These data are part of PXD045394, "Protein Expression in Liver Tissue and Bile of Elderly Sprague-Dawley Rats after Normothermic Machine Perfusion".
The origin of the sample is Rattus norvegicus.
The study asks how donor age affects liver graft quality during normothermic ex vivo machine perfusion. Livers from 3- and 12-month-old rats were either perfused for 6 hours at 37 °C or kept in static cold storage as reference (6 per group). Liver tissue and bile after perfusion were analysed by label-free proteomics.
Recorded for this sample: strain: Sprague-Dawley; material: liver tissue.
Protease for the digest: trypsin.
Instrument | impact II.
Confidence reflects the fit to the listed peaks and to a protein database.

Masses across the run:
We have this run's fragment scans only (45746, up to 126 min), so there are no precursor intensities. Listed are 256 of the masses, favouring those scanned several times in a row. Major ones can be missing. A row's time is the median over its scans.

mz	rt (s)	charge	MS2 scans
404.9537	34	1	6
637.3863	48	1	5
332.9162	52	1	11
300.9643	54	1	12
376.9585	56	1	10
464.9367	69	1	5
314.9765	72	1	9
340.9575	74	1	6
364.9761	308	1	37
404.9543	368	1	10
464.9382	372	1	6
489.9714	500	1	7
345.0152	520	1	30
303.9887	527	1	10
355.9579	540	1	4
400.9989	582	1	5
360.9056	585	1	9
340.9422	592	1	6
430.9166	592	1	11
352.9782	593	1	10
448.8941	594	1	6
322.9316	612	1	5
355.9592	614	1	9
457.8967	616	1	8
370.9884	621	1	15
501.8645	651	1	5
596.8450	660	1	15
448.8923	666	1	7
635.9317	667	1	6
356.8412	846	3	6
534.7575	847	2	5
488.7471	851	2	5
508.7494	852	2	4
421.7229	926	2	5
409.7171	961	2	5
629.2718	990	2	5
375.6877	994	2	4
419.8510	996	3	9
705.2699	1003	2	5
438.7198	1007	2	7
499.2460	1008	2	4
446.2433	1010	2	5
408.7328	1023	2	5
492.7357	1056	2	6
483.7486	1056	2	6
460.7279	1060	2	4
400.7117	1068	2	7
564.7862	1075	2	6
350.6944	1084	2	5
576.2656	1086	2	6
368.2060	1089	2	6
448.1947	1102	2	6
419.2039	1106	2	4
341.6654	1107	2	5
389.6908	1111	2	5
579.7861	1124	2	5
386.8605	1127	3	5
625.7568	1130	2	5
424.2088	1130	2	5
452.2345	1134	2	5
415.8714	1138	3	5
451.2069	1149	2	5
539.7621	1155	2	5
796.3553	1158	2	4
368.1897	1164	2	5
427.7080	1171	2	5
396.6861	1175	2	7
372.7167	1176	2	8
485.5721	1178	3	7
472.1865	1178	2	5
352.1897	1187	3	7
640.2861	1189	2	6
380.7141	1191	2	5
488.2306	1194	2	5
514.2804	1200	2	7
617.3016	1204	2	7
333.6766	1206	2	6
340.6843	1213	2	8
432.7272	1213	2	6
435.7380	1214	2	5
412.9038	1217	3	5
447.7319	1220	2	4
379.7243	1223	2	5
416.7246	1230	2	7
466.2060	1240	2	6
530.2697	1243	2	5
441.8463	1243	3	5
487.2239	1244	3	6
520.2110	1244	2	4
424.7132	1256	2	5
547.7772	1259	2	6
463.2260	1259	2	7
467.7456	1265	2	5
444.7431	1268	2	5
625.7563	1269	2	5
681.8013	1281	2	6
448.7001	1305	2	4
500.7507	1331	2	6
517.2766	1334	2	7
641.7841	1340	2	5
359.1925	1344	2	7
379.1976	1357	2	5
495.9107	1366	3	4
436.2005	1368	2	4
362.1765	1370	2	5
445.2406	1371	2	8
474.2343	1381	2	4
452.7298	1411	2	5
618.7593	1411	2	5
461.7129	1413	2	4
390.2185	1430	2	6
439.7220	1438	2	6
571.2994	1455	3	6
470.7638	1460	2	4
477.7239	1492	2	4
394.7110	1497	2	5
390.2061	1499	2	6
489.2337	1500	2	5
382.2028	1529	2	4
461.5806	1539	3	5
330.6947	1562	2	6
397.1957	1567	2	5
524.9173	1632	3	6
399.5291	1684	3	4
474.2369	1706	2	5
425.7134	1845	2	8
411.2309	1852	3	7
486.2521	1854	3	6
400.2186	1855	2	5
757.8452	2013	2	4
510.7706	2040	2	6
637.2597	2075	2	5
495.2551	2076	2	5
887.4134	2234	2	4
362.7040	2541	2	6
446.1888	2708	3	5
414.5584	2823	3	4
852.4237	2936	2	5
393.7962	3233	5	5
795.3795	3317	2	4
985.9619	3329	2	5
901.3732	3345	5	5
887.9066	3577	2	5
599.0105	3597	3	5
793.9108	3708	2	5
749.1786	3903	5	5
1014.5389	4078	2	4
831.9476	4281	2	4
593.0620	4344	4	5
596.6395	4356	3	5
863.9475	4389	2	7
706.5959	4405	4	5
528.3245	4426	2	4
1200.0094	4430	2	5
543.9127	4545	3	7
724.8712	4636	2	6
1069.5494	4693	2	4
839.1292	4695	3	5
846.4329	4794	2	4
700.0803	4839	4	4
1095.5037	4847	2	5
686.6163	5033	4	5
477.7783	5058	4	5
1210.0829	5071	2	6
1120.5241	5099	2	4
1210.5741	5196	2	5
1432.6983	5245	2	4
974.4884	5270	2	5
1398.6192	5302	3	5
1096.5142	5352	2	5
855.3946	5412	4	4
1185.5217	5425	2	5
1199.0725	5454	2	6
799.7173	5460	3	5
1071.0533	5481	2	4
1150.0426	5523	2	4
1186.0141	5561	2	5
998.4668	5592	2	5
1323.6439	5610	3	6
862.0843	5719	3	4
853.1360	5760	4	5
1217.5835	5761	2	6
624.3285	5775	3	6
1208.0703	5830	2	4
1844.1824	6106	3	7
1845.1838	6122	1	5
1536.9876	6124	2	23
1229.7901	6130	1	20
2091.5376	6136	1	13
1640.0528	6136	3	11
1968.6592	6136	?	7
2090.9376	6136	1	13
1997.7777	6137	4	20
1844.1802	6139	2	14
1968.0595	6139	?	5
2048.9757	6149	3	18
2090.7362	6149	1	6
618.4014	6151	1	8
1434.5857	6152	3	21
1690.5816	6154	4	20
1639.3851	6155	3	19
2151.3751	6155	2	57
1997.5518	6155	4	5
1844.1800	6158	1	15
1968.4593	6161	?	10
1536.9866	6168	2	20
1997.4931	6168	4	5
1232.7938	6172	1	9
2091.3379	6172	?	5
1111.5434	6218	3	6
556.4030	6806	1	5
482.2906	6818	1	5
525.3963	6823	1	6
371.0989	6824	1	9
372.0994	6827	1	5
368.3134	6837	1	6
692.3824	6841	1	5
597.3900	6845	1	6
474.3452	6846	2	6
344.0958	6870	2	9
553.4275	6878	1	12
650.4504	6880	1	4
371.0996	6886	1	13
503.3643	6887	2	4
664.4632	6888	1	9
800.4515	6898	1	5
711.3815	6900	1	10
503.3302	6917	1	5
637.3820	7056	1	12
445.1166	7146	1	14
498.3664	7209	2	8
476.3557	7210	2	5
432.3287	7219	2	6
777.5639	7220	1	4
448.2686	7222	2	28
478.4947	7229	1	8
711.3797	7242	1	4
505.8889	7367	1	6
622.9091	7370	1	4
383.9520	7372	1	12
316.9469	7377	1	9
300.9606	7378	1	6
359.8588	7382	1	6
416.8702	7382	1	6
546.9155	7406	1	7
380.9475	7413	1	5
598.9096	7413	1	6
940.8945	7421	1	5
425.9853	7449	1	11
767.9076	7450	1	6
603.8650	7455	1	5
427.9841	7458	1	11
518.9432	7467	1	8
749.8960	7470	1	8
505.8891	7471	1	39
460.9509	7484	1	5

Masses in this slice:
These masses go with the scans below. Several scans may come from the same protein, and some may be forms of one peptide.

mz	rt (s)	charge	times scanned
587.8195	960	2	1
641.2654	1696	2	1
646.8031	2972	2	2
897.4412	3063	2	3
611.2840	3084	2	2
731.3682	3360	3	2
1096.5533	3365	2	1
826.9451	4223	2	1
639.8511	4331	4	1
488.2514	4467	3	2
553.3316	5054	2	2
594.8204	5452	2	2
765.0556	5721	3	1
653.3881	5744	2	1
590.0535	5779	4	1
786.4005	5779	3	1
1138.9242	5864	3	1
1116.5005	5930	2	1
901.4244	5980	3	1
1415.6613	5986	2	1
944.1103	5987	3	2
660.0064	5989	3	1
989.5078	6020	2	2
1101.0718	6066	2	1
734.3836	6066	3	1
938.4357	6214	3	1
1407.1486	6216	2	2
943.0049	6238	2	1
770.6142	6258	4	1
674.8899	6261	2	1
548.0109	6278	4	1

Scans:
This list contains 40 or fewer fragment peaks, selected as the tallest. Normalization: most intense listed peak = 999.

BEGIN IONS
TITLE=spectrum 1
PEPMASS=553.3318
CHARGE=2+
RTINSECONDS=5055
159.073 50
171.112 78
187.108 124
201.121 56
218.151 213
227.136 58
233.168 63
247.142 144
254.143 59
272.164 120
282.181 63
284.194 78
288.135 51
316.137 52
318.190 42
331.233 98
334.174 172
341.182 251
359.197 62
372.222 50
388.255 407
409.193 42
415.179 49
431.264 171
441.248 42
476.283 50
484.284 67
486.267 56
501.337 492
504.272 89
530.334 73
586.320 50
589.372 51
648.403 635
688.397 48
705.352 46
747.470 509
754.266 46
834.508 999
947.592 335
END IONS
Peak assignments: 218.151 [y(2)] | 331.233 [y(3)] | 388.255 [y(4)] | 501.337 [y(5)] | 648.403 [y(6)] | 747.470 [y(7)] | 834.508 [y(8)] | 947.592 [y(9)] | 272.164 [b(3)] | 359.197 [b(4)] | 201.121 [y(2)-17] | 341.182 [b(4)-18] | 171.112 [internal-LG] | 187.108 [internal-SV] | 247.142 [internal-VF] | 334.174 [internal-SVF] | 431.264 [internal-FLGL]
Best match: SALSVFLGLAK
Assignment confidence: almost certain
Alternatives: none in contention

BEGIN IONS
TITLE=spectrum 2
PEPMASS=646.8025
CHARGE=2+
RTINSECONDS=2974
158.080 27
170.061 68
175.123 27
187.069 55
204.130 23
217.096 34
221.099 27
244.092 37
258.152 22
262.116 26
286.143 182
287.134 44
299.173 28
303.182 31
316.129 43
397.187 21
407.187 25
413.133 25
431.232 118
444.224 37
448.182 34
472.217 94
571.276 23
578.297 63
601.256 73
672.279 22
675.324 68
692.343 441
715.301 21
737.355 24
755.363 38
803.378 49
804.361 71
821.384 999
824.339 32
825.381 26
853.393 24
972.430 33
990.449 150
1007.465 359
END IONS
Peak assignments: 303.182 [y(2)] | 431.232 [y(3)] | 578.297 [y(4)] | 692.343 [y(5)] | 821.384 [y(6)] | 1007.465 [y(7)] | 187.069 [b(2)] | 286.143 [b(3)] | 472.217 [b(4)] | 601.256 [b(5)] | 715.301 [b(6)] | 675.324 [y(5)-17] | 803.378 [y(6)-18] | 804.361 [y(6)-17] | 990.449 [y(7)-17] | 972.430 [b(8)-18] | 444.224 [a(4)] | 244.092 [internal-EN] | 262.116 [internal-NF] | 316.129 [internal-WE]
Best match: ADVWENFQQR
Assignment confidence: almost certain
Alternatives: none in contention

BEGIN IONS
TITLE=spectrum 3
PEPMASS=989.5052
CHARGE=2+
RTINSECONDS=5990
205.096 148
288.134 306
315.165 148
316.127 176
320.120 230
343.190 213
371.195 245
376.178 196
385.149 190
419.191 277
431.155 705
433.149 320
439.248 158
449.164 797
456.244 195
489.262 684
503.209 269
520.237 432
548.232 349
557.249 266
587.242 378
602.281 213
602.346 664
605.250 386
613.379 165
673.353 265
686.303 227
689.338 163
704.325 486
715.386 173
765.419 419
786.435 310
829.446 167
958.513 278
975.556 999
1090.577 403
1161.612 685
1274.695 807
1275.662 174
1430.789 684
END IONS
Peak assignments: 376.178 [y(3)] | 489.262 [y(4)] | 602.346 [y(5)] | 765.419 [y(6)] | 975.556 [y(8)] | 1090.577 [y(9)] | 1161.612 [y(10)] | 1274.695 [y(11)] | 1430.789 [y(13)] | 449.164 [b(4)] | 548.232 [b(5)] | 605.250 [b(6)] | 704.325 [b(7)] | 958.513 [y(8)-17] | 316.127 [b(3)-18] | 431.155 [b(4)-18] | 587.242 [b(6)-18] | 686.303 [b(7)-18] | 520.237 [a(5)] | 205.096 [internal-GF] | 419.191 [internal-GFDV] | 456.244 [internal-ILDN]
Best match: EGFDVGVIADPLYILDNK
Assignment confidence: almost certain
Alternatives: none in contention

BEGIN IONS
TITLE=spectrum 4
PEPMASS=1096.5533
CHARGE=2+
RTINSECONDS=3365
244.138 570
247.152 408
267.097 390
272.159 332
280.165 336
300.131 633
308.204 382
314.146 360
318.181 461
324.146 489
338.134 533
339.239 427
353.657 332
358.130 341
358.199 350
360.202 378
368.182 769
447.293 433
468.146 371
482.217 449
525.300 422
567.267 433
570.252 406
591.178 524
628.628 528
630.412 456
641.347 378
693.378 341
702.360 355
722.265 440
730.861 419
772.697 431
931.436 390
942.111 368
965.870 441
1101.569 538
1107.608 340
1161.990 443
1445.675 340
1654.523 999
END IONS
Peak assignments: 1445.675 [b(16)] | 931.436 [y(20)-17^2]
Best match: VTIFGGSAGGTSVSSHVVSPMSK
Assignment confidence: about even
Alternatives: NIHSLQRTSM(ox)ALEKNFMR, less likely
Another sequence also explains some of the peaks.

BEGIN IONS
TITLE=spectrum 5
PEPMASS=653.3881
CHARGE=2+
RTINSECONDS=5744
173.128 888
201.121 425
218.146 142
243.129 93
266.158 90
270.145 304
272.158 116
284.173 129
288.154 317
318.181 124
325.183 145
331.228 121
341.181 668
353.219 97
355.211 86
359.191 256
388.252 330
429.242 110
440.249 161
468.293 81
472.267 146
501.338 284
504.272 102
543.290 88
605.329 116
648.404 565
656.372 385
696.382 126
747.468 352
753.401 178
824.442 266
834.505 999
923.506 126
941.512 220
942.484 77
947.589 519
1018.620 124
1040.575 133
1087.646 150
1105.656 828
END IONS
Relative to scan 1, the neutral mass is about 200.11 Da heavier. Recurring here: that scan's y(2), y(3), y(4), y(5), y(6), y(7), y(8) and y(9). Shifted by that mass: scan 1's b(3) to 472.267 (b(5) here).
Peak assignments: 218.146 [y(2)] | 331.228 [y(3)] | 388.252 [y(4)] | 501.338 [y(5)] | 648.404 [y(6)] | 747.468 [y(7)] | 834.505 [y(8)] | 947.589 [y(9)] | 1018.620 [y(10)] | 1105.656 [y(11)] | 201.121 [b(2)] | 288.154 [b(3)] | 359.191 [b(4)] | 472.267 [b(5)] | 1087.646 [y(11)-18] | 270.145 [b(3)-18] | 341.181 [b(4)-18] | 173.128 [a(2)] | 272.158 [internal-ISA] | 318.181 [internal-FLG]
Best match: SISALSVFLGLAK
Assignment confidence: almost certain
Alternatives: none in contention

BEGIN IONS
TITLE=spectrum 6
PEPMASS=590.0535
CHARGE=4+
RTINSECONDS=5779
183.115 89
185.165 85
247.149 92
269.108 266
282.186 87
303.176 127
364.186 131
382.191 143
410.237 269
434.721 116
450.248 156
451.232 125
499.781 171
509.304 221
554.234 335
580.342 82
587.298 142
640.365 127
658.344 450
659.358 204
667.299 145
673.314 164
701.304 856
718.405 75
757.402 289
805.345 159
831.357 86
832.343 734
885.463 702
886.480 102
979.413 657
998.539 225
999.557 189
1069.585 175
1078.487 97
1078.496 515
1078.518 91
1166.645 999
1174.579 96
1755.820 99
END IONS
Peak assignments: 303.176 [y(2)] | 450.248 [y(3)] | 587.298 [y(4)] | 658.344 [y(5)] | 757.402 [y(6)] | 885.463 [y(7)] | 998.539 [y(8)] | 499.781 [y(8)^2] | 1069.585 [y(9)] | 1166.645 [y(10)] | 640.365 [y(11)^2] | 659.358 [y(17)^3] | 269.108 [b(2)] | 382.191 [b(3)] | 554.234 [b(5)] | 701.304 [b(6)] | 832.343 [b(7)] | 979.413 [b(8)] | 1078.487 [b(9)] | 434.721 [y(7)-17^2] | 364.186 [b(3)-18] | 673.314 [a(6)] | 410.237 [internal-PALQ] | 509.304 [internal-PALQV] | 580.342 [internal-PALQVA]
Best match: HMLGDFMFVIPALQVAHFQR
Assignment confidence: almost certain
Alternatives: none in contention

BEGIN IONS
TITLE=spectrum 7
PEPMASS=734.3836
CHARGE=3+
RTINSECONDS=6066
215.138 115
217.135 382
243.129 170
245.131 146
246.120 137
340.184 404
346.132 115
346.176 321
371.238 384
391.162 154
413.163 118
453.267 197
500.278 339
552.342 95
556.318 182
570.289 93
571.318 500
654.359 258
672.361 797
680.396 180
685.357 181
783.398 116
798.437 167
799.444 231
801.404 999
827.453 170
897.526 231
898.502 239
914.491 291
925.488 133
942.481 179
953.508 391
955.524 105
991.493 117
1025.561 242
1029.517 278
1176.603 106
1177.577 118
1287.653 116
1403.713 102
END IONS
Peak assignments: 371.238 [y(3)] | 500.278 [y(4)] | 571.318 [y(5)] | 672.361 [y(6)] | 801.404 [y(7)] | 914.491 [y(8)] | 1029.517 [y(9)] | 1176.603 [y(10)] | 1403.713 [y(12)] | 245.131 [b(2)] | 346.176 [b(3)] | 556.318 [b(5)] | 685.357 [b(6)] | 798.437 [b(7)] | 897.526 [b(8)] | 1025.561 [b(9)] | 1287.653 [b(11)] | 654.359 [y(6)-18] | 783.398 [y(7)-18] | 217.135 [a(2)] | 215.138 [internal-LT] | 340.184 [internal-PLE] | 391.162 [internal-QFD] | 453.267 [internal-PLEL] | 680.396 [internal-PLELVQ]
Best match: MLTPLELVQFDIETAEPVR
Assignment confidence: almost certain
Alternatives: none in contention

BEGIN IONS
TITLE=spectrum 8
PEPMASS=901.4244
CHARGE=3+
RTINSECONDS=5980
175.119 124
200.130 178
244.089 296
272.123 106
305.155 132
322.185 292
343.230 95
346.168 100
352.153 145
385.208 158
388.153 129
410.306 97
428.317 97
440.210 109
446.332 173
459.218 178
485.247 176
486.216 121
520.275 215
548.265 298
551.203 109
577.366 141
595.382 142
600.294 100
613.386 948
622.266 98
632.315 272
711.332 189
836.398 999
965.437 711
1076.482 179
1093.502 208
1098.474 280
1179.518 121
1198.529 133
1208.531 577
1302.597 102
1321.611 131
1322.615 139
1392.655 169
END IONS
Peak assignments: 175.119 [y(1)] | 322.185 [y(2)] | 485.247 [y(3)] | 632.315 [y(4)] | 836.398 [y(6)] | 965.437 [y(7)] | 1093.502 [y(8)] | 1208.531 [y(9)] | 1321.611 [y(10)] | 1392.655 [y(11)] | 272.123 [b(3)] | 385.208 [b(4)] | 548.265 [b(5)] | 711.332 [b(6)] | 1098.474 [b(10)] | 305.155 [y(2)-17] | 1076.482 [y(8)-17] | 1179.518 [b(11)-18] | 520.275 [a(5)] | 244.089 [internal-DQ] | 486.216 [internal-LDQE] | 1322.615 [y(10) M+1]
Best match: VGDLYYNTGDVLALDQEGFFYFR
Assignment confidence: almost certain
Alternatives: none in contention

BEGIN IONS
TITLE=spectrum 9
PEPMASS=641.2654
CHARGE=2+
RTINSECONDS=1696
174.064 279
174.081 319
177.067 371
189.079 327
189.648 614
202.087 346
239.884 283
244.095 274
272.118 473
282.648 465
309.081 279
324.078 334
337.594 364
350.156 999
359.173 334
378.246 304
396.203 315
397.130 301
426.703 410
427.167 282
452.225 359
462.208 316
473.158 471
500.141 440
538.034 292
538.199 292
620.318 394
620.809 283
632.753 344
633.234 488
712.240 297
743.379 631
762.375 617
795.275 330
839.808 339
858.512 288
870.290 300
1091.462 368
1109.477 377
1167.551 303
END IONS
Peak assignments: 1091.462 [y(10)-17] | 500.141 [b(4)-17] | 632.753 [p-17^2]
Best match: (ac)-MDNNETSVDSK
Assignment confidence: about even
Alternatives: none in contention

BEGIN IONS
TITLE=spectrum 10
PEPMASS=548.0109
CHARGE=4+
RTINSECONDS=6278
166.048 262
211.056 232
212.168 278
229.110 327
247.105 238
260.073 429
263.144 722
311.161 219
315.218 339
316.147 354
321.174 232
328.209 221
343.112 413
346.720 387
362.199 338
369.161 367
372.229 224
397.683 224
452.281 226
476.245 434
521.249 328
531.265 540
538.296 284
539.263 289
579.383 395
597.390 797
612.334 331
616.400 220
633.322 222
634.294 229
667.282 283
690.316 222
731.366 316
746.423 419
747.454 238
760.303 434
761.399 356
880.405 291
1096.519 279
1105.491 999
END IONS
Peak assignments: no ion series assigned
Best match: unassigned

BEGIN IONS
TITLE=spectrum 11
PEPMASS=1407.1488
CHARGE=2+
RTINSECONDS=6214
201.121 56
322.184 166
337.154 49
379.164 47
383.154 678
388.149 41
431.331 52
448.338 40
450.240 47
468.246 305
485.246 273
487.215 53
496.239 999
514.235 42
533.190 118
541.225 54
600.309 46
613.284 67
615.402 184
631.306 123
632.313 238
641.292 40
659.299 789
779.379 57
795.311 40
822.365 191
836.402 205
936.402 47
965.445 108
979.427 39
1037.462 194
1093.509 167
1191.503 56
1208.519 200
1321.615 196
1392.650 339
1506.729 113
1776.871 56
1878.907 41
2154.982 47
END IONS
Relative to scan 8, the neutral mass is about 111.03 Da heavier. Recurring here: scan 8's y(3), y(4), y(6), y(7), y(8), y(9), y(10) and y(11). Shifted by that mass: scan 8's b(3) to 383.154 (b(4) here), b(4) to 496.239 (b(5) here), b(5) to 659.299 (b(6) here), b(6) to 822.365 (b(7) here).
Peak assignments: 322.184 [y(2)] | 485.246 [y(3)] | 632.313 [y(4)] | 779.379 [y(5)] | 836.402 [y(6)] | 965.445 [y(7)] | 1093.509 [y(8)] | 1208.519 [y(9)] | 1321.615 [y(10)] | 1392.650 [y(11)] | 1776.871 [y(15)] | 2154.982 [y(18)] | 383.154 [b(4)] | 496.239 [b(5)] | 659.299 [b(6)] | 822.365 [b(7)] | 936.402 [b(8)] | 1037.462 [b(9)] | 641.292 [b(6)-18] | 1191.503 [b(11)-18] | 468.246 [a(5)] | 631.306 [a(6)]
Best match: (pyro)-QVGDLYYNTGDVLALDQEGFFYFR
Assignment confidence: almost certain
Alternatives: none in contention

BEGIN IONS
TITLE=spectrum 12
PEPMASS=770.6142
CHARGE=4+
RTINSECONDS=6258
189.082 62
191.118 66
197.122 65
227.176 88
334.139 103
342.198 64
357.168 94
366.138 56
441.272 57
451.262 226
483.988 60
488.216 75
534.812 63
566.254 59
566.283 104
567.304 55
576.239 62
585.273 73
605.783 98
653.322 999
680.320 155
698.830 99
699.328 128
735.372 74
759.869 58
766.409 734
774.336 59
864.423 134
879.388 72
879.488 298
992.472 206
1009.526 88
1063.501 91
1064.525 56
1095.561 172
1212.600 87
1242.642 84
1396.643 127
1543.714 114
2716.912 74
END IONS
Peak assignments: 451.262 [y(3)] | 566.283 [y(4)] | 653.322 [y(5)] | 766.409 [y(6)] | 879.488 [y(7)] | 1095.561 [y(9)] | 1242.642 [y(10)] | 735.372 [b(6)] | 864.423 [b(7)] | 992.472 [b(8)] | 1063.501 [b(9)] | 605.783 [b(10)^2] | 1396.643 [b(12)] | 698.830 [b(12)^2] | 1543.714 [b(13)] | 759.869 [y(12)-18^2] | 227.176 [internal-LL] | 334.139 [internal-FAD] | 699.328 [b(12)^2 M+1]
Best match: IDQLHQEQAFADFYMFSELLSDYIR
Assignment confidence: almost certain
Alternatives: none in contention

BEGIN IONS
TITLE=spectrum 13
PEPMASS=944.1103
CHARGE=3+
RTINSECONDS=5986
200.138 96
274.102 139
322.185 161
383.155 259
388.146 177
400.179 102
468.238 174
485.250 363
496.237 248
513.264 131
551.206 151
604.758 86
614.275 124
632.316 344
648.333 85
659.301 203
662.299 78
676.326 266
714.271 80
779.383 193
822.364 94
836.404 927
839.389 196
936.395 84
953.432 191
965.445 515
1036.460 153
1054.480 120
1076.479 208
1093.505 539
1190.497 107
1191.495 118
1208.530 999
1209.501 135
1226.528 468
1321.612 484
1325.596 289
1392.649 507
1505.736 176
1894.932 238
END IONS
Compared with scan 11, this peptide measures about 17.03 Da heavier. The peaks in common include that scan's y(4), y(5), y(6), y(7), y(8), y(9), y(10) and y(11). Moved by the same mass: that scan's b(4) to 400.179, b(5) to 513.264, b(6) to 676.326, b(7) to 839.389, b(8) to 953.432.
Peak assignments: 322.185 [y(2)] | 485.250 [y(3)] | 632.316 [y(4)] | 779.383 [y(5)] | 836.404 [y(6)] | 965.445 [y(7)] | 1093.505 [y(8)] | 1208.530 [y(9)] | 1321.612 [y(10)] | 1392.649 [y(11)] | 1505.736 [y(12)] | 400.179 [b(4)] | 513.264 [b(5)] | 676.326 [b(6)] | 839.389 [b(7)] | 953.432 [b(8)] | 1054.480 [b(9)] | 1226.528 [b(11)] | 1325.596 [b(12)] | 1076.479 [y(8)-17] | 1191.495 [y(9)-17] | 383.155 [b(4)-17] | 496.237 [b(5)-17] | 659.301 [b(6)-17] | 822.364 [b(7)-17] | 1036.460 [b(9)-18] | 1209.501 [b(11)-17] | 200.138 [a(2)] | 648.333 [a(6)] | 274.102 [internal-TGD] | 388.146 [internal-NTGD]
Best match: QVGDLYYNTGDVLALDQEGFFYFR
Assignment confidence: almost certain
Alternatives: none in contention

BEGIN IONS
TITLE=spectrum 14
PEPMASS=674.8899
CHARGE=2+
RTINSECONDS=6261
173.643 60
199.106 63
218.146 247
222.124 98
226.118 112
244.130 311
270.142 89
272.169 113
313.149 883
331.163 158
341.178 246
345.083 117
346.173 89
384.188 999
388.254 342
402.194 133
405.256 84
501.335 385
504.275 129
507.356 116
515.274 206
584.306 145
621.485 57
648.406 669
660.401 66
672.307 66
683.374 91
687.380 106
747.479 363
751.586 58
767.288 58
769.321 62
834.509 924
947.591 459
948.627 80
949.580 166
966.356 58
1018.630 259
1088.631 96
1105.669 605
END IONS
Relative to scan 5, the neutral mass is about 43.00 Da heavier. The peaks in common include scan 5's y(4), y(5), y(6), y(7), y(8), y(9), y(10) and y(11). Shifted by that mass: that scan's b(2) to 244.130, b(3) to 331.163, b(4) to 402.194, b(5) to 515.274.
Peak assignments: 218.146 [y(2)] | 388.254 [y(4)] | 501.335 [y(5)] | 648.406 [y(6)] | 747.479 [y(7)] | 834.509 [y(8)] | 947.591 [y(9)] | 1018.630 [y(10)] | 1105.669 [y(11)] | 244.130 [b(2)] | 331.163 [b(3)] | 402.194 [b(4)] | 515.274 [b(5)] | 1088.631 [y(11)-17] | 226.118 [b(2)-18] | 313.149 [b(3)-18] | 384.188 [b(4)-18] | 584.306 [b(6)-18] | 683.374 [b(7)-18]
Best match: (carb)-SISALSVFLGLAK
Assignment confidence: highly likely
Alternatives: none in contention

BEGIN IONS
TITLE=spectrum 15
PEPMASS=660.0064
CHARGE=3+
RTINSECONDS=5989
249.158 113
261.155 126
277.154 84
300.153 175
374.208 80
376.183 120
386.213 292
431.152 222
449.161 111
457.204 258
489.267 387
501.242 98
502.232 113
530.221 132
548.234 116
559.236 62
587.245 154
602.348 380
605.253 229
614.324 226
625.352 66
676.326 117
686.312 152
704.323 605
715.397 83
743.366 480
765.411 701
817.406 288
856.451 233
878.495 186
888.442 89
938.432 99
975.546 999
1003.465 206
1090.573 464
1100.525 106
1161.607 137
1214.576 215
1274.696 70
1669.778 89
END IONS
The same neutral mass as scan 3, at another charge and at about the same time. The peaks in common include that scan's y(3), y(4), y(5), y(6), y(8), y(9), y(10) and y(11).
Peak assignments: 261.155 [y(2)] | 376.183 [y(3)] | 489.267 [y(4)] | 602.348 [y(5)] | 765.411 [y(6)] | 878.495 [y(7)] | 975.546 [y(8)] | 1090.573 [y(9)] | 1161.607 [y(10)] | 1274.696 [y(11)] | 449.161 [b(4)] | 548.234 [b(5)] | 605.253 [b(6)] | 704.323 [b(7)] | 817.406 [b(8)] | 888.442 [b(9)] | 1003.465 [b(10)] | 1100.525 [b(11)] | 374.208 [y(6)-18^2] | 431.152 [b(4)-18] | 530.221 [b(5)-18] | 587.245 [b(6)-18] | 686.312 [b(7)-18] | 676.326 [a(7)] | 249.158 [internal-LY-28] | 277.154 [internal-LY] | 300.153 [internal-IAD] | 715.397 [internal-PLYILD]
Best match: EGFDVGVIADPLYILDNK
Assignment confidence: almost certain
Alternatives: none in contention

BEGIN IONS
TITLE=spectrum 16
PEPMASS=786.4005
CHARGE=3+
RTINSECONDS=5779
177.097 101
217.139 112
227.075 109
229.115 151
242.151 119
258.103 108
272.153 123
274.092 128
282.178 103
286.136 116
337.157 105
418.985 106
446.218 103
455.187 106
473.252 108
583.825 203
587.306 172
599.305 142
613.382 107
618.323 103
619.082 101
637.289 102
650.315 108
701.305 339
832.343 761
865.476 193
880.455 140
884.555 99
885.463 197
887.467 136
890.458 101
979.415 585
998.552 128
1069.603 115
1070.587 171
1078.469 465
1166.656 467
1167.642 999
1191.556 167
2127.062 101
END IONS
The same neutral mass as scan 6, at another charge and at about the same time. The peaks in common include scan 6's b(7), b(8), b(9), y(4), y(7), y(8), y(9) and y(10).
Peak assignments: 587.306 [y(4)] | 885.463 [y(7)] | 998.552 [y(8)] | 1069.603 [y(9)] | 1166.656 [y(10)] | 583.825 [y(10)^2] | 701.305 [b(6)] | 832.343 [b(7)] | 979.415 [b(8)] | 1078.469 [b(9)] | 1191.556 [b(10)] | 242.151 [internal-LQ] | 282.178 [internal-IPA]
Best match: HMLGDFMFVIPALQVAHFQR
Assignment confidence: highly likely
Alternatives: none in contention

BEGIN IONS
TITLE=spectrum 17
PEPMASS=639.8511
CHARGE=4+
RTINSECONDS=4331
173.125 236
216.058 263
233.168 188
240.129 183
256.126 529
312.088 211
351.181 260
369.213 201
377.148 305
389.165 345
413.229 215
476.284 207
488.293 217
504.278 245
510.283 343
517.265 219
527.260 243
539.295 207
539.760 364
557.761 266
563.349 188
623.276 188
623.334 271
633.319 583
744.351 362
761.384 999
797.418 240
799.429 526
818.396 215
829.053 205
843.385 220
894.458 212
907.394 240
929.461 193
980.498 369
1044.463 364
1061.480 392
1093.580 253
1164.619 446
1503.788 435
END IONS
Peak assignments: 413.229 [y(7)^2] | 256.126 [b(3)] | 369.213 [b(4)] | 980.498 [b(9)] | 623.334 [y(5)-18]
Best match: SPAIFIYTSGTTGLPKPAILSHER
Assignment confidence: about even
Alternatives: none in contention

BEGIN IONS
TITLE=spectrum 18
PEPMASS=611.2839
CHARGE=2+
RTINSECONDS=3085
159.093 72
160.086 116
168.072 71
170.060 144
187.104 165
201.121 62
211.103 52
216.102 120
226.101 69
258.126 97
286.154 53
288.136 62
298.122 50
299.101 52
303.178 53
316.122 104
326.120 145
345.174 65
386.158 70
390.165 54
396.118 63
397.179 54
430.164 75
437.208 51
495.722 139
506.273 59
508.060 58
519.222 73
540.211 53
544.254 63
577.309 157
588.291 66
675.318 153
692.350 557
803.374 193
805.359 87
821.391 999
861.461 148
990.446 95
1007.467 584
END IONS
Against scan 2, this peptide measures about 71.04 Da lighter. Recurring here: that scan's y(2), y(5), y(6) and y(7).
Peak assignments: 303.178 [y(2)] | 692.350 [y(5)] | 821.391 [y(6)] | 1007.467 [y(7)] | 286.154 [y(2)-17] | 675.318 [y(5)-17] | 803.374 [y(6)-18] | 990.446 [y(7)-17] | 495.722 [y(7)-17^2] | 187.104 [a(2)] | 519.222 [internal-ENFQ] | 159.093 [Imm-W]
Best match: DVWENFQQR
Assignment confidence: almost certain
Alternatives: none in contention

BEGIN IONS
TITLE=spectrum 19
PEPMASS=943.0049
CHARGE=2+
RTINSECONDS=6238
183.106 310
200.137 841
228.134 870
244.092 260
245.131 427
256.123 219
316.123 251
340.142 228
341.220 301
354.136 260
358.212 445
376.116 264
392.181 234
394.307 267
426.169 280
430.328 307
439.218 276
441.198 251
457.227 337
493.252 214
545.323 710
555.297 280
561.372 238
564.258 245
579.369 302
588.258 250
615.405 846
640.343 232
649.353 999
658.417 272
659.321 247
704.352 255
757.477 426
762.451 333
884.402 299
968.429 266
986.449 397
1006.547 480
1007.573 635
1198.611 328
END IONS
Peak assignments: 439.218 [y(3)] | 649.353 [y(5)] | 762.451 [y(6)] | 1006.547 [y(8)] | 228.134 [b(2)] | 341.220 [b(3)] | 200.137 [a(2)] | 358.212 [internal-FIP] | 392.181 [internal-IDY]
Best match: NLIDYFIPFLPLEYK
Assignment confidence: highly likely
Alternatives: none in contention

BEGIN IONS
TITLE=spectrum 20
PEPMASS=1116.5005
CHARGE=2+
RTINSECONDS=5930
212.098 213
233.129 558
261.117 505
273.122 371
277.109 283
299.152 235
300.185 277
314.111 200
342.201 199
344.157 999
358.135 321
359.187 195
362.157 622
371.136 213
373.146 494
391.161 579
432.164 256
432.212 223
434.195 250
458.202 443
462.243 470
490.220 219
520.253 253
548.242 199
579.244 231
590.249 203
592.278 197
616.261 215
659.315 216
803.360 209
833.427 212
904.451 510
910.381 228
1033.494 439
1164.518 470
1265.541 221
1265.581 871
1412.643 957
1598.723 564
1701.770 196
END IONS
Peak assignments: 462.243 [y(3)] | 833.427 [y(6)] | 904.451 [y(7)] | 1033.494 [y(8)] | 1164.518 [y(9)] | 1265.581 [y(10)] | 1412.643 [y(11)] | 1598.723 [y(12)] | 273.122 [b(3)] | 616.261 [b(6)-18]
Best match: ASNPYTWFTMEALEETWR
Assignment confidence: almost certain
Alternatives: none in contention

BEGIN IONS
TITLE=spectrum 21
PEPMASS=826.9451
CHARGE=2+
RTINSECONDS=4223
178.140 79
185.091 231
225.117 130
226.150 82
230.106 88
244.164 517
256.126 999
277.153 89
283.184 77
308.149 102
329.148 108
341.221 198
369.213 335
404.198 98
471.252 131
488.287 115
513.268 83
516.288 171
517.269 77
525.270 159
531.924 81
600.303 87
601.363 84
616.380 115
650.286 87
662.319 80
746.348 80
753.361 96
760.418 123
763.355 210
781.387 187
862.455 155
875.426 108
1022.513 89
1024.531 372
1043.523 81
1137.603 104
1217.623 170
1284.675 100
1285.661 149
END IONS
Peak assignments: 244.164 [y(2)] | 760.418 [y(8)] | 1024.531 [y(10)] | 1137.603 [y(11)] | 1284.675 [y(12)] | 185.091 [b(2)] | 256.126 [b(3)] | 369.213 [b(4)] | 516.288 [b(5)] | 488.287 [a(5)] | 277.153 [internal-IY] | 525.270 [internal-FIYT]
Best match: SPAIFIYTSGTTGLPK
Assignment confidence: highly likely
Alternatives: none in contention

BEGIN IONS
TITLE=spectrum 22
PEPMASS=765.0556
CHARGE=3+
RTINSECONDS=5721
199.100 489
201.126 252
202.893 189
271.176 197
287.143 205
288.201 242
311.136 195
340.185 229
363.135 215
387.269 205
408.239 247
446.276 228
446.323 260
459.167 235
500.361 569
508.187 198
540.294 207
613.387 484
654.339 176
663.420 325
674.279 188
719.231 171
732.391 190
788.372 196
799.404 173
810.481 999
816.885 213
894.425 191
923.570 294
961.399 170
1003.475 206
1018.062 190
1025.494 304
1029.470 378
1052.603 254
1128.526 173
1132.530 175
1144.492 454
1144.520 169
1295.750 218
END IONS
Peak assignments: 288.201 [y(2)] | 387.269 [y(3)] | 500.361 [y(4)] | 663.420 [y(5)] | 810.481 [y(6)] | 923.570 [y(7)] | 1052.603 [y(8)] | 1029.470 [b(9)] | 1144.520 [b(10)] | 1003.475 [b(17)^2] | 271.176 [y(2)-17] | 340.185 [internal-PEI]
Best match: ALAQMHDYVDPEIFYLVIR
Assignment confidence: almost certain
Alternatives: none in contention

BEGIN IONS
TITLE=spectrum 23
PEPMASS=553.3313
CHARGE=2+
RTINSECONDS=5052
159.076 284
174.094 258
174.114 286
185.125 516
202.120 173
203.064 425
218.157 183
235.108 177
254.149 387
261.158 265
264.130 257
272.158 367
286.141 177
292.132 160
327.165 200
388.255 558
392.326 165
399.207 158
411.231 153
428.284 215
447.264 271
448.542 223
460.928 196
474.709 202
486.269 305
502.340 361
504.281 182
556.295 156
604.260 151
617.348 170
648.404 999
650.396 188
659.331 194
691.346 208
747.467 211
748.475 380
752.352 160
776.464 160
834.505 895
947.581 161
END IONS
Same precursor as scan 1 and at about the same time. The peaks in common include scan 1's b(3), y(4), y(6), y(7), y(8) and y(9).
Peak assignments: 388.255 [y(4)] | 648.404 [y(6)] | 747.467 [y(7)] | 834.505 [y(8)] | 947.581 [y(9)] | 159.076 [b(2)] | 272.158 [b(3)] | 254.149 [b(3)-18]
Best match: SALSVFLGLAK
Assignment confidence: almost certain
Alternatives: none in contention

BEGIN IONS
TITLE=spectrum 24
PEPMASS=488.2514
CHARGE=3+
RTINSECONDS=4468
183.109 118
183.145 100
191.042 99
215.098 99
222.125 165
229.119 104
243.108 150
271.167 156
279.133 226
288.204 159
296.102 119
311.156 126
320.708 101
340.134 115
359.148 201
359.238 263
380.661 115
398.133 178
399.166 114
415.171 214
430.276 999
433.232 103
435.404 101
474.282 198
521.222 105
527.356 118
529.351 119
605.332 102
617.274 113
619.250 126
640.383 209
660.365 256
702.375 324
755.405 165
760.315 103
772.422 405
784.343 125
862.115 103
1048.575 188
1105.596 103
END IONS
Peak assignments: 288.204 [y(2)] | 359.238 [y(3)] | 430.276 [y(4)] | 772.422 [y(7)] | 1048.575 [y(9)] | 1105.596 [y(10)] | 415.171 [b(4)] | 755.405 [y(7)-17] | 229.119 [internal-LD]
Best match: GNWGYLDQVAALR
Assignment confidence: almost certain
Alternatives: none in contention

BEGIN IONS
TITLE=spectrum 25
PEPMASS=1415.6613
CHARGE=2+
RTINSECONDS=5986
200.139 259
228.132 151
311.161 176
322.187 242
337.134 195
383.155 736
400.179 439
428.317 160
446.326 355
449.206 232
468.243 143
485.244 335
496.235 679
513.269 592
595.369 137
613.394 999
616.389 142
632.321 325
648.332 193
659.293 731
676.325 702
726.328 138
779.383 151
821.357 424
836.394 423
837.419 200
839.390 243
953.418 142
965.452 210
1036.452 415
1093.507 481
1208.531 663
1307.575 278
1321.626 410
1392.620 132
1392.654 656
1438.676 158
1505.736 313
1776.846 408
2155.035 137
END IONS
Same neutral mass as scan 13, in a different charge state and at about the same time. The peaks in common include that scan's y(5), y(6), y(7), y(8), y(9), y(10), y(11) and y(12).
Peak assignments: 322.187 [y(2)] | 485.244 [y(3)] | 632.321 [y(4)] | 779.383 [y(5)] | 836.394 [y(6)] | 965.452 [y(7)] | 1093.507 [y(8)] | 1208.531 [y(9)] | 1321.626 [y(10)] | 1392.654 [y(11)] | 1505.736 [y(12)] | 1776.846 [y(15)] | 2155.035 [y(18)] | 228.132 [b(2)] | 400.179 [b(4)] | 513.269 [b(5)] | 676.325 [b(6)] | 839.390 [b(7)] | 953.418 [b(8)] | 1438.676 [b(13)] | 383.155 [b(4)-17] | 496.235 [b(5)-17] | 659.293 [b(6)-17] | 1307.575 [b(12)-18] | 200.139 [a(2)] | 648.332 [a(6)]
Best match: QVGDLYYNTGDVLALDQEGFFYFR
Assignment confidence: almost certain
Alternatives: none in contention

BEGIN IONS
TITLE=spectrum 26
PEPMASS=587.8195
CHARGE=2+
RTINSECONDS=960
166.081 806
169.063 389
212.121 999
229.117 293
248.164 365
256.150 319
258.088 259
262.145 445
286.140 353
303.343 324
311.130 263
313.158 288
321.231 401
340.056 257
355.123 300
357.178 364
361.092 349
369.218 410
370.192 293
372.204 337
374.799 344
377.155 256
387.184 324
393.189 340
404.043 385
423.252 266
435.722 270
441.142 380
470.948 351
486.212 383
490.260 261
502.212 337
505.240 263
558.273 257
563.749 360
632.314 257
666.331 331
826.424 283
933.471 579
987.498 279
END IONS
Peak assignments: 262.145 [y(2)] | 632.314 [y(5)] | 933.471 [y(8)] | 502.212 [y(4)-17]
Best match: LKEATIQEDK
Assignment confidence: highly likely
Alternatives: none in contention

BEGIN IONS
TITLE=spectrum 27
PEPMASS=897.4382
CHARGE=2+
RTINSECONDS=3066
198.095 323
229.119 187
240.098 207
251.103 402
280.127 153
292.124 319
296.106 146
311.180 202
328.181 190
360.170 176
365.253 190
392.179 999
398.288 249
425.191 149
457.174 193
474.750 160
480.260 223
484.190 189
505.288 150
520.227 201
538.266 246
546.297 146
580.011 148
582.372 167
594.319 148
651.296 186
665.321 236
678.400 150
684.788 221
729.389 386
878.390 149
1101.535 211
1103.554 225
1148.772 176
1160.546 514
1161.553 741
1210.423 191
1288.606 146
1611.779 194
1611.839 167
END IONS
Peak assignments: 1161.553 [y(11)] | 520.227 [b(4)]
Best match: MKEMLAKDLEESQGGK
Assignment confidence: less likely
Alternatives: none in contention

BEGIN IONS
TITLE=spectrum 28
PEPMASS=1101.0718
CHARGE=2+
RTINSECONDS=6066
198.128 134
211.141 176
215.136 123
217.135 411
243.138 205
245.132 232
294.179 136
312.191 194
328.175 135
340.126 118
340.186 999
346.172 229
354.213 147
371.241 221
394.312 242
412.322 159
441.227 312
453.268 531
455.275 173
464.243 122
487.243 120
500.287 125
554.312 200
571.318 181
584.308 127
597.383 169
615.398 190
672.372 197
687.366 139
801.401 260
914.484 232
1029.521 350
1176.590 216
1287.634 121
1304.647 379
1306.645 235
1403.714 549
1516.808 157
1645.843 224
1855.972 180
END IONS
Same neutral mass as scan 7, at another charge and at about the same time. The peaks in common include that scan's y(4), y(5), y(6), y(7), y(8), y(9), y(10) and y(12).
Peak assignments: 371.241 [y(3)] | 500.287 [y(4)] | 571.318 [y(5)] | 672.372 [y(6)] | 801.401 [y(7)] | 914.484 [y(8)] | 1029.521 [y(9)] | 1176.590 [y(10)] | 1304.647 [y(11)] | 1403.714 [y(12)] | 1516.808 [y(13)] | 1645.843 [y(14)] | 1855.972 [y(16)] | 245.132 [b(2)] | 354.213 [y(3)-17] | 1287.634 [y(11)-17] | 328.175 [b(3)-18] | 217.135 [a(2)] | 294.179 [internal-LTP-18] | 312.191 [internal-LTP] | 340.186 [internal-PLE] | 453.268 [internal-PLEL]
Best match: MLTPLELVQFDIETAEPVR
Assignment confidence: almost certain
Alternatives: none in contention

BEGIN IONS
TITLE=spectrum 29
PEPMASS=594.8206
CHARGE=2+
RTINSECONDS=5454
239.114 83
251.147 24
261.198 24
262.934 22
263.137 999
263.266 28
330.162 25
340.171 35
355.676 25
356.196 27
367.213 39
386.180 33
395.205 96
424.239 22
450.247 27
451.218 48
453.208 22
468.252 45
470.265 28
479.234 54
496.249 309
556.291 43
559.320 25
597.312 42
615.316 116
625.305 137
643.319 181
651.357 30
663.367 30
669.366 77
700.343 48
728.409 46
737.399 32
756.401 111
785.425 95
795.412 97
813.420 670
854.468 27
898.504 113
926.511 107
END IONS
Peak assignments: 263.137 [y(2)] | 395.205 [b(4)] | 496.249 [b(5)] | 643.319 [b(6)] | 756.401 [b(7)] | 813.420 [b(8)] | 926.511 [b(9)] | 625.305 [b(6)-18] | 795.412 [b(8)-18] | 468.252 [a(5)] | 728.409 [a(7)] | 785.425 [a(8)] | 239.114 [internal-HT] | 251.147 [internal-IH] | 386.180 [internal-HTF]
Best match: SGIHTFLGIPF
Assignment confidence: almost certain
Alternatives: none in contention

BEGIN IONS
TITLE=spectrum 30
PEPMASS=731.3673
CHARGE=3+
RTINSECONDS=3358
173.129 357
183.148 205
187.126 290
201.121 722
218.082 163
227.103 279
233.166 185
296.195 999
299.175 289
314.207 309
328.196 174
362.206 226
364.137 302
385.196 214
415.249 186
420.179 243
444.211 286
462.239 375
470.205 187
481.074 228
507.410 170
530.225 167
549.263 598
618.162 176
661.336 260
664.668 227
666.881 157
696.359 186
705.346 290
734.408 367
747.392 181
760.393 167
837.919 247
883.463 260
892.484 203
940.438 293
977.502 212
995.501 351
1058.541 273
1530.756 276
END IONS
Peak assignments: 462.239 [y(4)] | 549.263 [y(5)] | 747.392 [y(7)] | 1058.541 [y(10)] | 1530.756 [y(16)] | 837.919 [y(18)^2] | 664.668 [y(21)^3] | 201.121 [b(2)] | 314.207 [b(3)] | 296.195 [b(3)-18] | 173.129 [a(2)] | 362.206 [internal-TIF]
Best match: VTIFGGSAGGTSVSSHVVSPMSK
Assignment confidence: highly likely
Alternatives: none in contention

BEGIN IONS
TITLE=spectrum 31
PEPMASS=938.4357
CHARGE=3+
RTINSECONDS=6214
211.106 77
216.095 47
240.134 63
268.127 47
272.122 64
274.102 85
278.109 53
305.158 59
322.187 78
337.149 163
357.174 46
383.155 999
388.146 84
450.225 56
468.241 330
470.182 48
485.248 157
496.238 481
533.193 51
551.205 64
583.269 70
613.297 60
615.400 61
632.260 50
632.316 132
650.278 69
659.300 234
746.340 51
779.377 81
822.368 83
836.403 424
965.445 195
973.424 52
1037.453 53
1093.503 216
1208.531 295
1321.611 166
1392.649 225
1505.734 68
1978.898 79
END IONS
Same neutral mass as scan 11, at another charge and at about the same time. Recurring here: scan 11's y(4), y(5), y(6), y(7), y(8), y(9), y(10) and y(11).
Peak assignments: 322.187 [y(2)] | 485.248 [y(3)] | 632.316 [y(4)] | 779.377 [y(5)] | 836.403 [y(6)] | 965.445 [y(7)] | 1093.503 [y(8)] | 1208.531 [y(9)] | 1321.611 [y(10)] | 1392.649 [y(11)] | 1505.734 [y(12)] | 211.106 [b(2)] | 268.127 [b(3)] | 383.155 [b(4)] | 496.238 [b(5)] | 659.300 [b(6)] | 822.368 [b(7)] | 1037.453 [b(9)] | 305.158 [y(2)-17] | 240.134 [a(3)] | 468.241 [a(5)] | 216.095 [internal-NT] | 272.122 [internal-VGD] | 274.102 [internal-TGD] | 357.174 [internal-LDQ] | 388.146 [internal-NTGD]
Best match: (pyro)-QVGDLYYNTGDVLALDQEGFFYFR
Assignment confidence: almost certain
Alternatives: none in contention

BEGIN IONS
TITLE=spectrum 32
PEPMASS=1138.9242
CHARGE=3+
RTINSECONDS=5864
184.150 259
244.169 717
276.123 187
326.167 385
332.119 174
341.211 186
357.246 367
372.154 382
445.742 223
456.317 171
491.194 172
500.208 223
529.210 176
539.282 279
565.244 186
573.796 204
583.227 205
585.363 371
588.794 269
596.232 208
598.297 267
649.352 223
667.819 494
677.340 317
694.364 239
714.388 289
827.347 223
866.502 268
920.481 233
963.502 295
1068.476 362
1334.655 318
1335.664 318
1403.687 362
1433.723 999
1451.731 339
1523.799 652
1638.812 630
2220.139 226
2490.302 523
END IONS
Peak assignments: 244.169 [y(2)] | 357.246 [y(3)] | 456.317 [y(4)] | 585.363 [y(5)] | 1523.799 [y(13)] | 1638.812 [y(14)] | 649.352 [b(6)] | 963.502 [b(9)] | 1451.731 [b(15)] | 588.794 [b(12)-18^2] | 1334.655 [b(14)-18] | 667.819 [b(14)-18^2] | 1433.723 [b(15)-18] | 372.154 [internal-QEN] | 1335.664 [b(14)-18 M+1]
Best match: GMPLLHSVQSSGASVLIVDPDLQENLEEVLPK
Assignment confidence: highly likely
Alternatives: none in contention

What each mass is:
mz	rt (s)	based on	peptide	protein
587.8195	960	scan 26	LKEATIQEDK	Slc27a5
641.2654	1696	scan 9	(ac)-MDNNETSVDSK (uncertain)	Casp3, if the peptide is right
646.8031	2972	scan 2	ADVWENFQQR	Slc27a5
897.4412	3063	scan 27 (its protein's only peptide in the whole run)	MKEMLAKDLEESQGGK (only a guess)	Kazn, if the peptide is right (rests on one peptide)
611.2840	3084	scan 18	DVWENFQQR	Slc27a5
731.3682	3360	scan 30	VTIFGGSAGGTSVSSHVVSPMSK	Ces2a
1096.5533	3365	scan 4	VTIFGGSAGGTSVSSHVVSPMSK (uncertain)	Ces2a, if the peptide is right
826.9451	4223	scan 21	SPAIFIYTSGTTGLPK	Slc27a5
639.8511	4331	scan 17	SPAIFIYTSGTTGLPKPAILSHER (uncertain)	Slc27a5, if the peptide is right
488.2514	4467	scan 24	GNWGYLDQVAALR	Ces2a (or a close relative)
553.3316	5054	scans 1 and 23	SALSVFLGLAK	Slc27a5
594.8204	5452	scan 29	SGIHTFLGIPF	Ces2a
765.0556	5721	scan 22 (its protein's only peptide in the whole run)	ALAQMHDYVDPEIFYLVIR	Ido2 (rests on one peptide)
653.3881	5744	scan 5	SISALSVFLGLAK	Slc27a5
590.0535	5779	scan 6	HMLGDFMFVIPALQVAHFQR	Ces2a
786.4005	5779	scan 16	HMLGDFMFVIPALQVAHFQR	Ces2a
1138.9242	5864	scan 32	GMPLLHSVQSSGASVLIVDPDLQENLEEVLPK	Slc27a5
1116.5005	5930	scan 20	ASNPYTWFTMEALEETWR	Sptan1
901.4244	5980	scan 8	VGDLYYNTGDVLALDQEGFFYFR	Slc27a5
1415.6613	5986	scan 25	QVGDLYYNTGDVLALDQEGFFYFR	Slc27a5
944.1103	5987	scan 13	QVGDLYYNTGDVLALDQEGFFYFR	Slc27a5
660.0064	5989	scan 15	EGFDVGVIADPLYILDNK	Slc27a5
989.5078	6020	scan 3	EGFDVGVIADPLYILDNK	Slc27a5
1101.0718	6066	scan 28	MLTPLELVQFDIETAEPVR	Slc27a5
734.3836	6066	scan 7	MLTPLELVQFDIETAEPVR	Slc27a5
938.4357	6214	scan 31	(pyro)-QVGDLYYNTGDVLALDQEGFFYFR	Slc27a5
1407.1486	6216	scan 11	(pyro)-QVGDLYYNTGDVLALDQEGFFYFR	Slc27a5
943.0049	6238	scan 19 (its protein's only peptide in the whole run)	NLIDYFIPFLPLEYK	Tor1b (rests on one peptide)
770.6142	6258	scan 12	IDQLHQEQAFADFYMFSELLSDYIR	Snx2
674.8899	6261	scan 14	(carb)-SISALSVFLGLAK	Slc27a5
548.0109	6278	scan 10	unknown	-

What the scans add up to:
- Scans 1, 2, 3, 5, 7, 8, 11, 13, 14, 15, 18, 21, 23, 25, 26, 28, 31 and 32: 11 peptides of Long-chain fatty acid transport protein 5 (Slc27a5, Q9ES38). These scans cover residues 163-172, 184-196, 210-241, 288-303, 413-422, 460-478, 525-548 and 651-668 of its 690 residues. Scan 17 may belong here too.
- Scans 6, 16, 24, 29 and 30: 4 peptides of Pyrethroid hydrolase Ces2a (Ces2a, Q8K3R0). These scans cover residues 53-63, 193-205, 221-243 and 408-427 of its 558 residues. 1 of the peptides could also come from a close relative. Scan 4 may belong here too.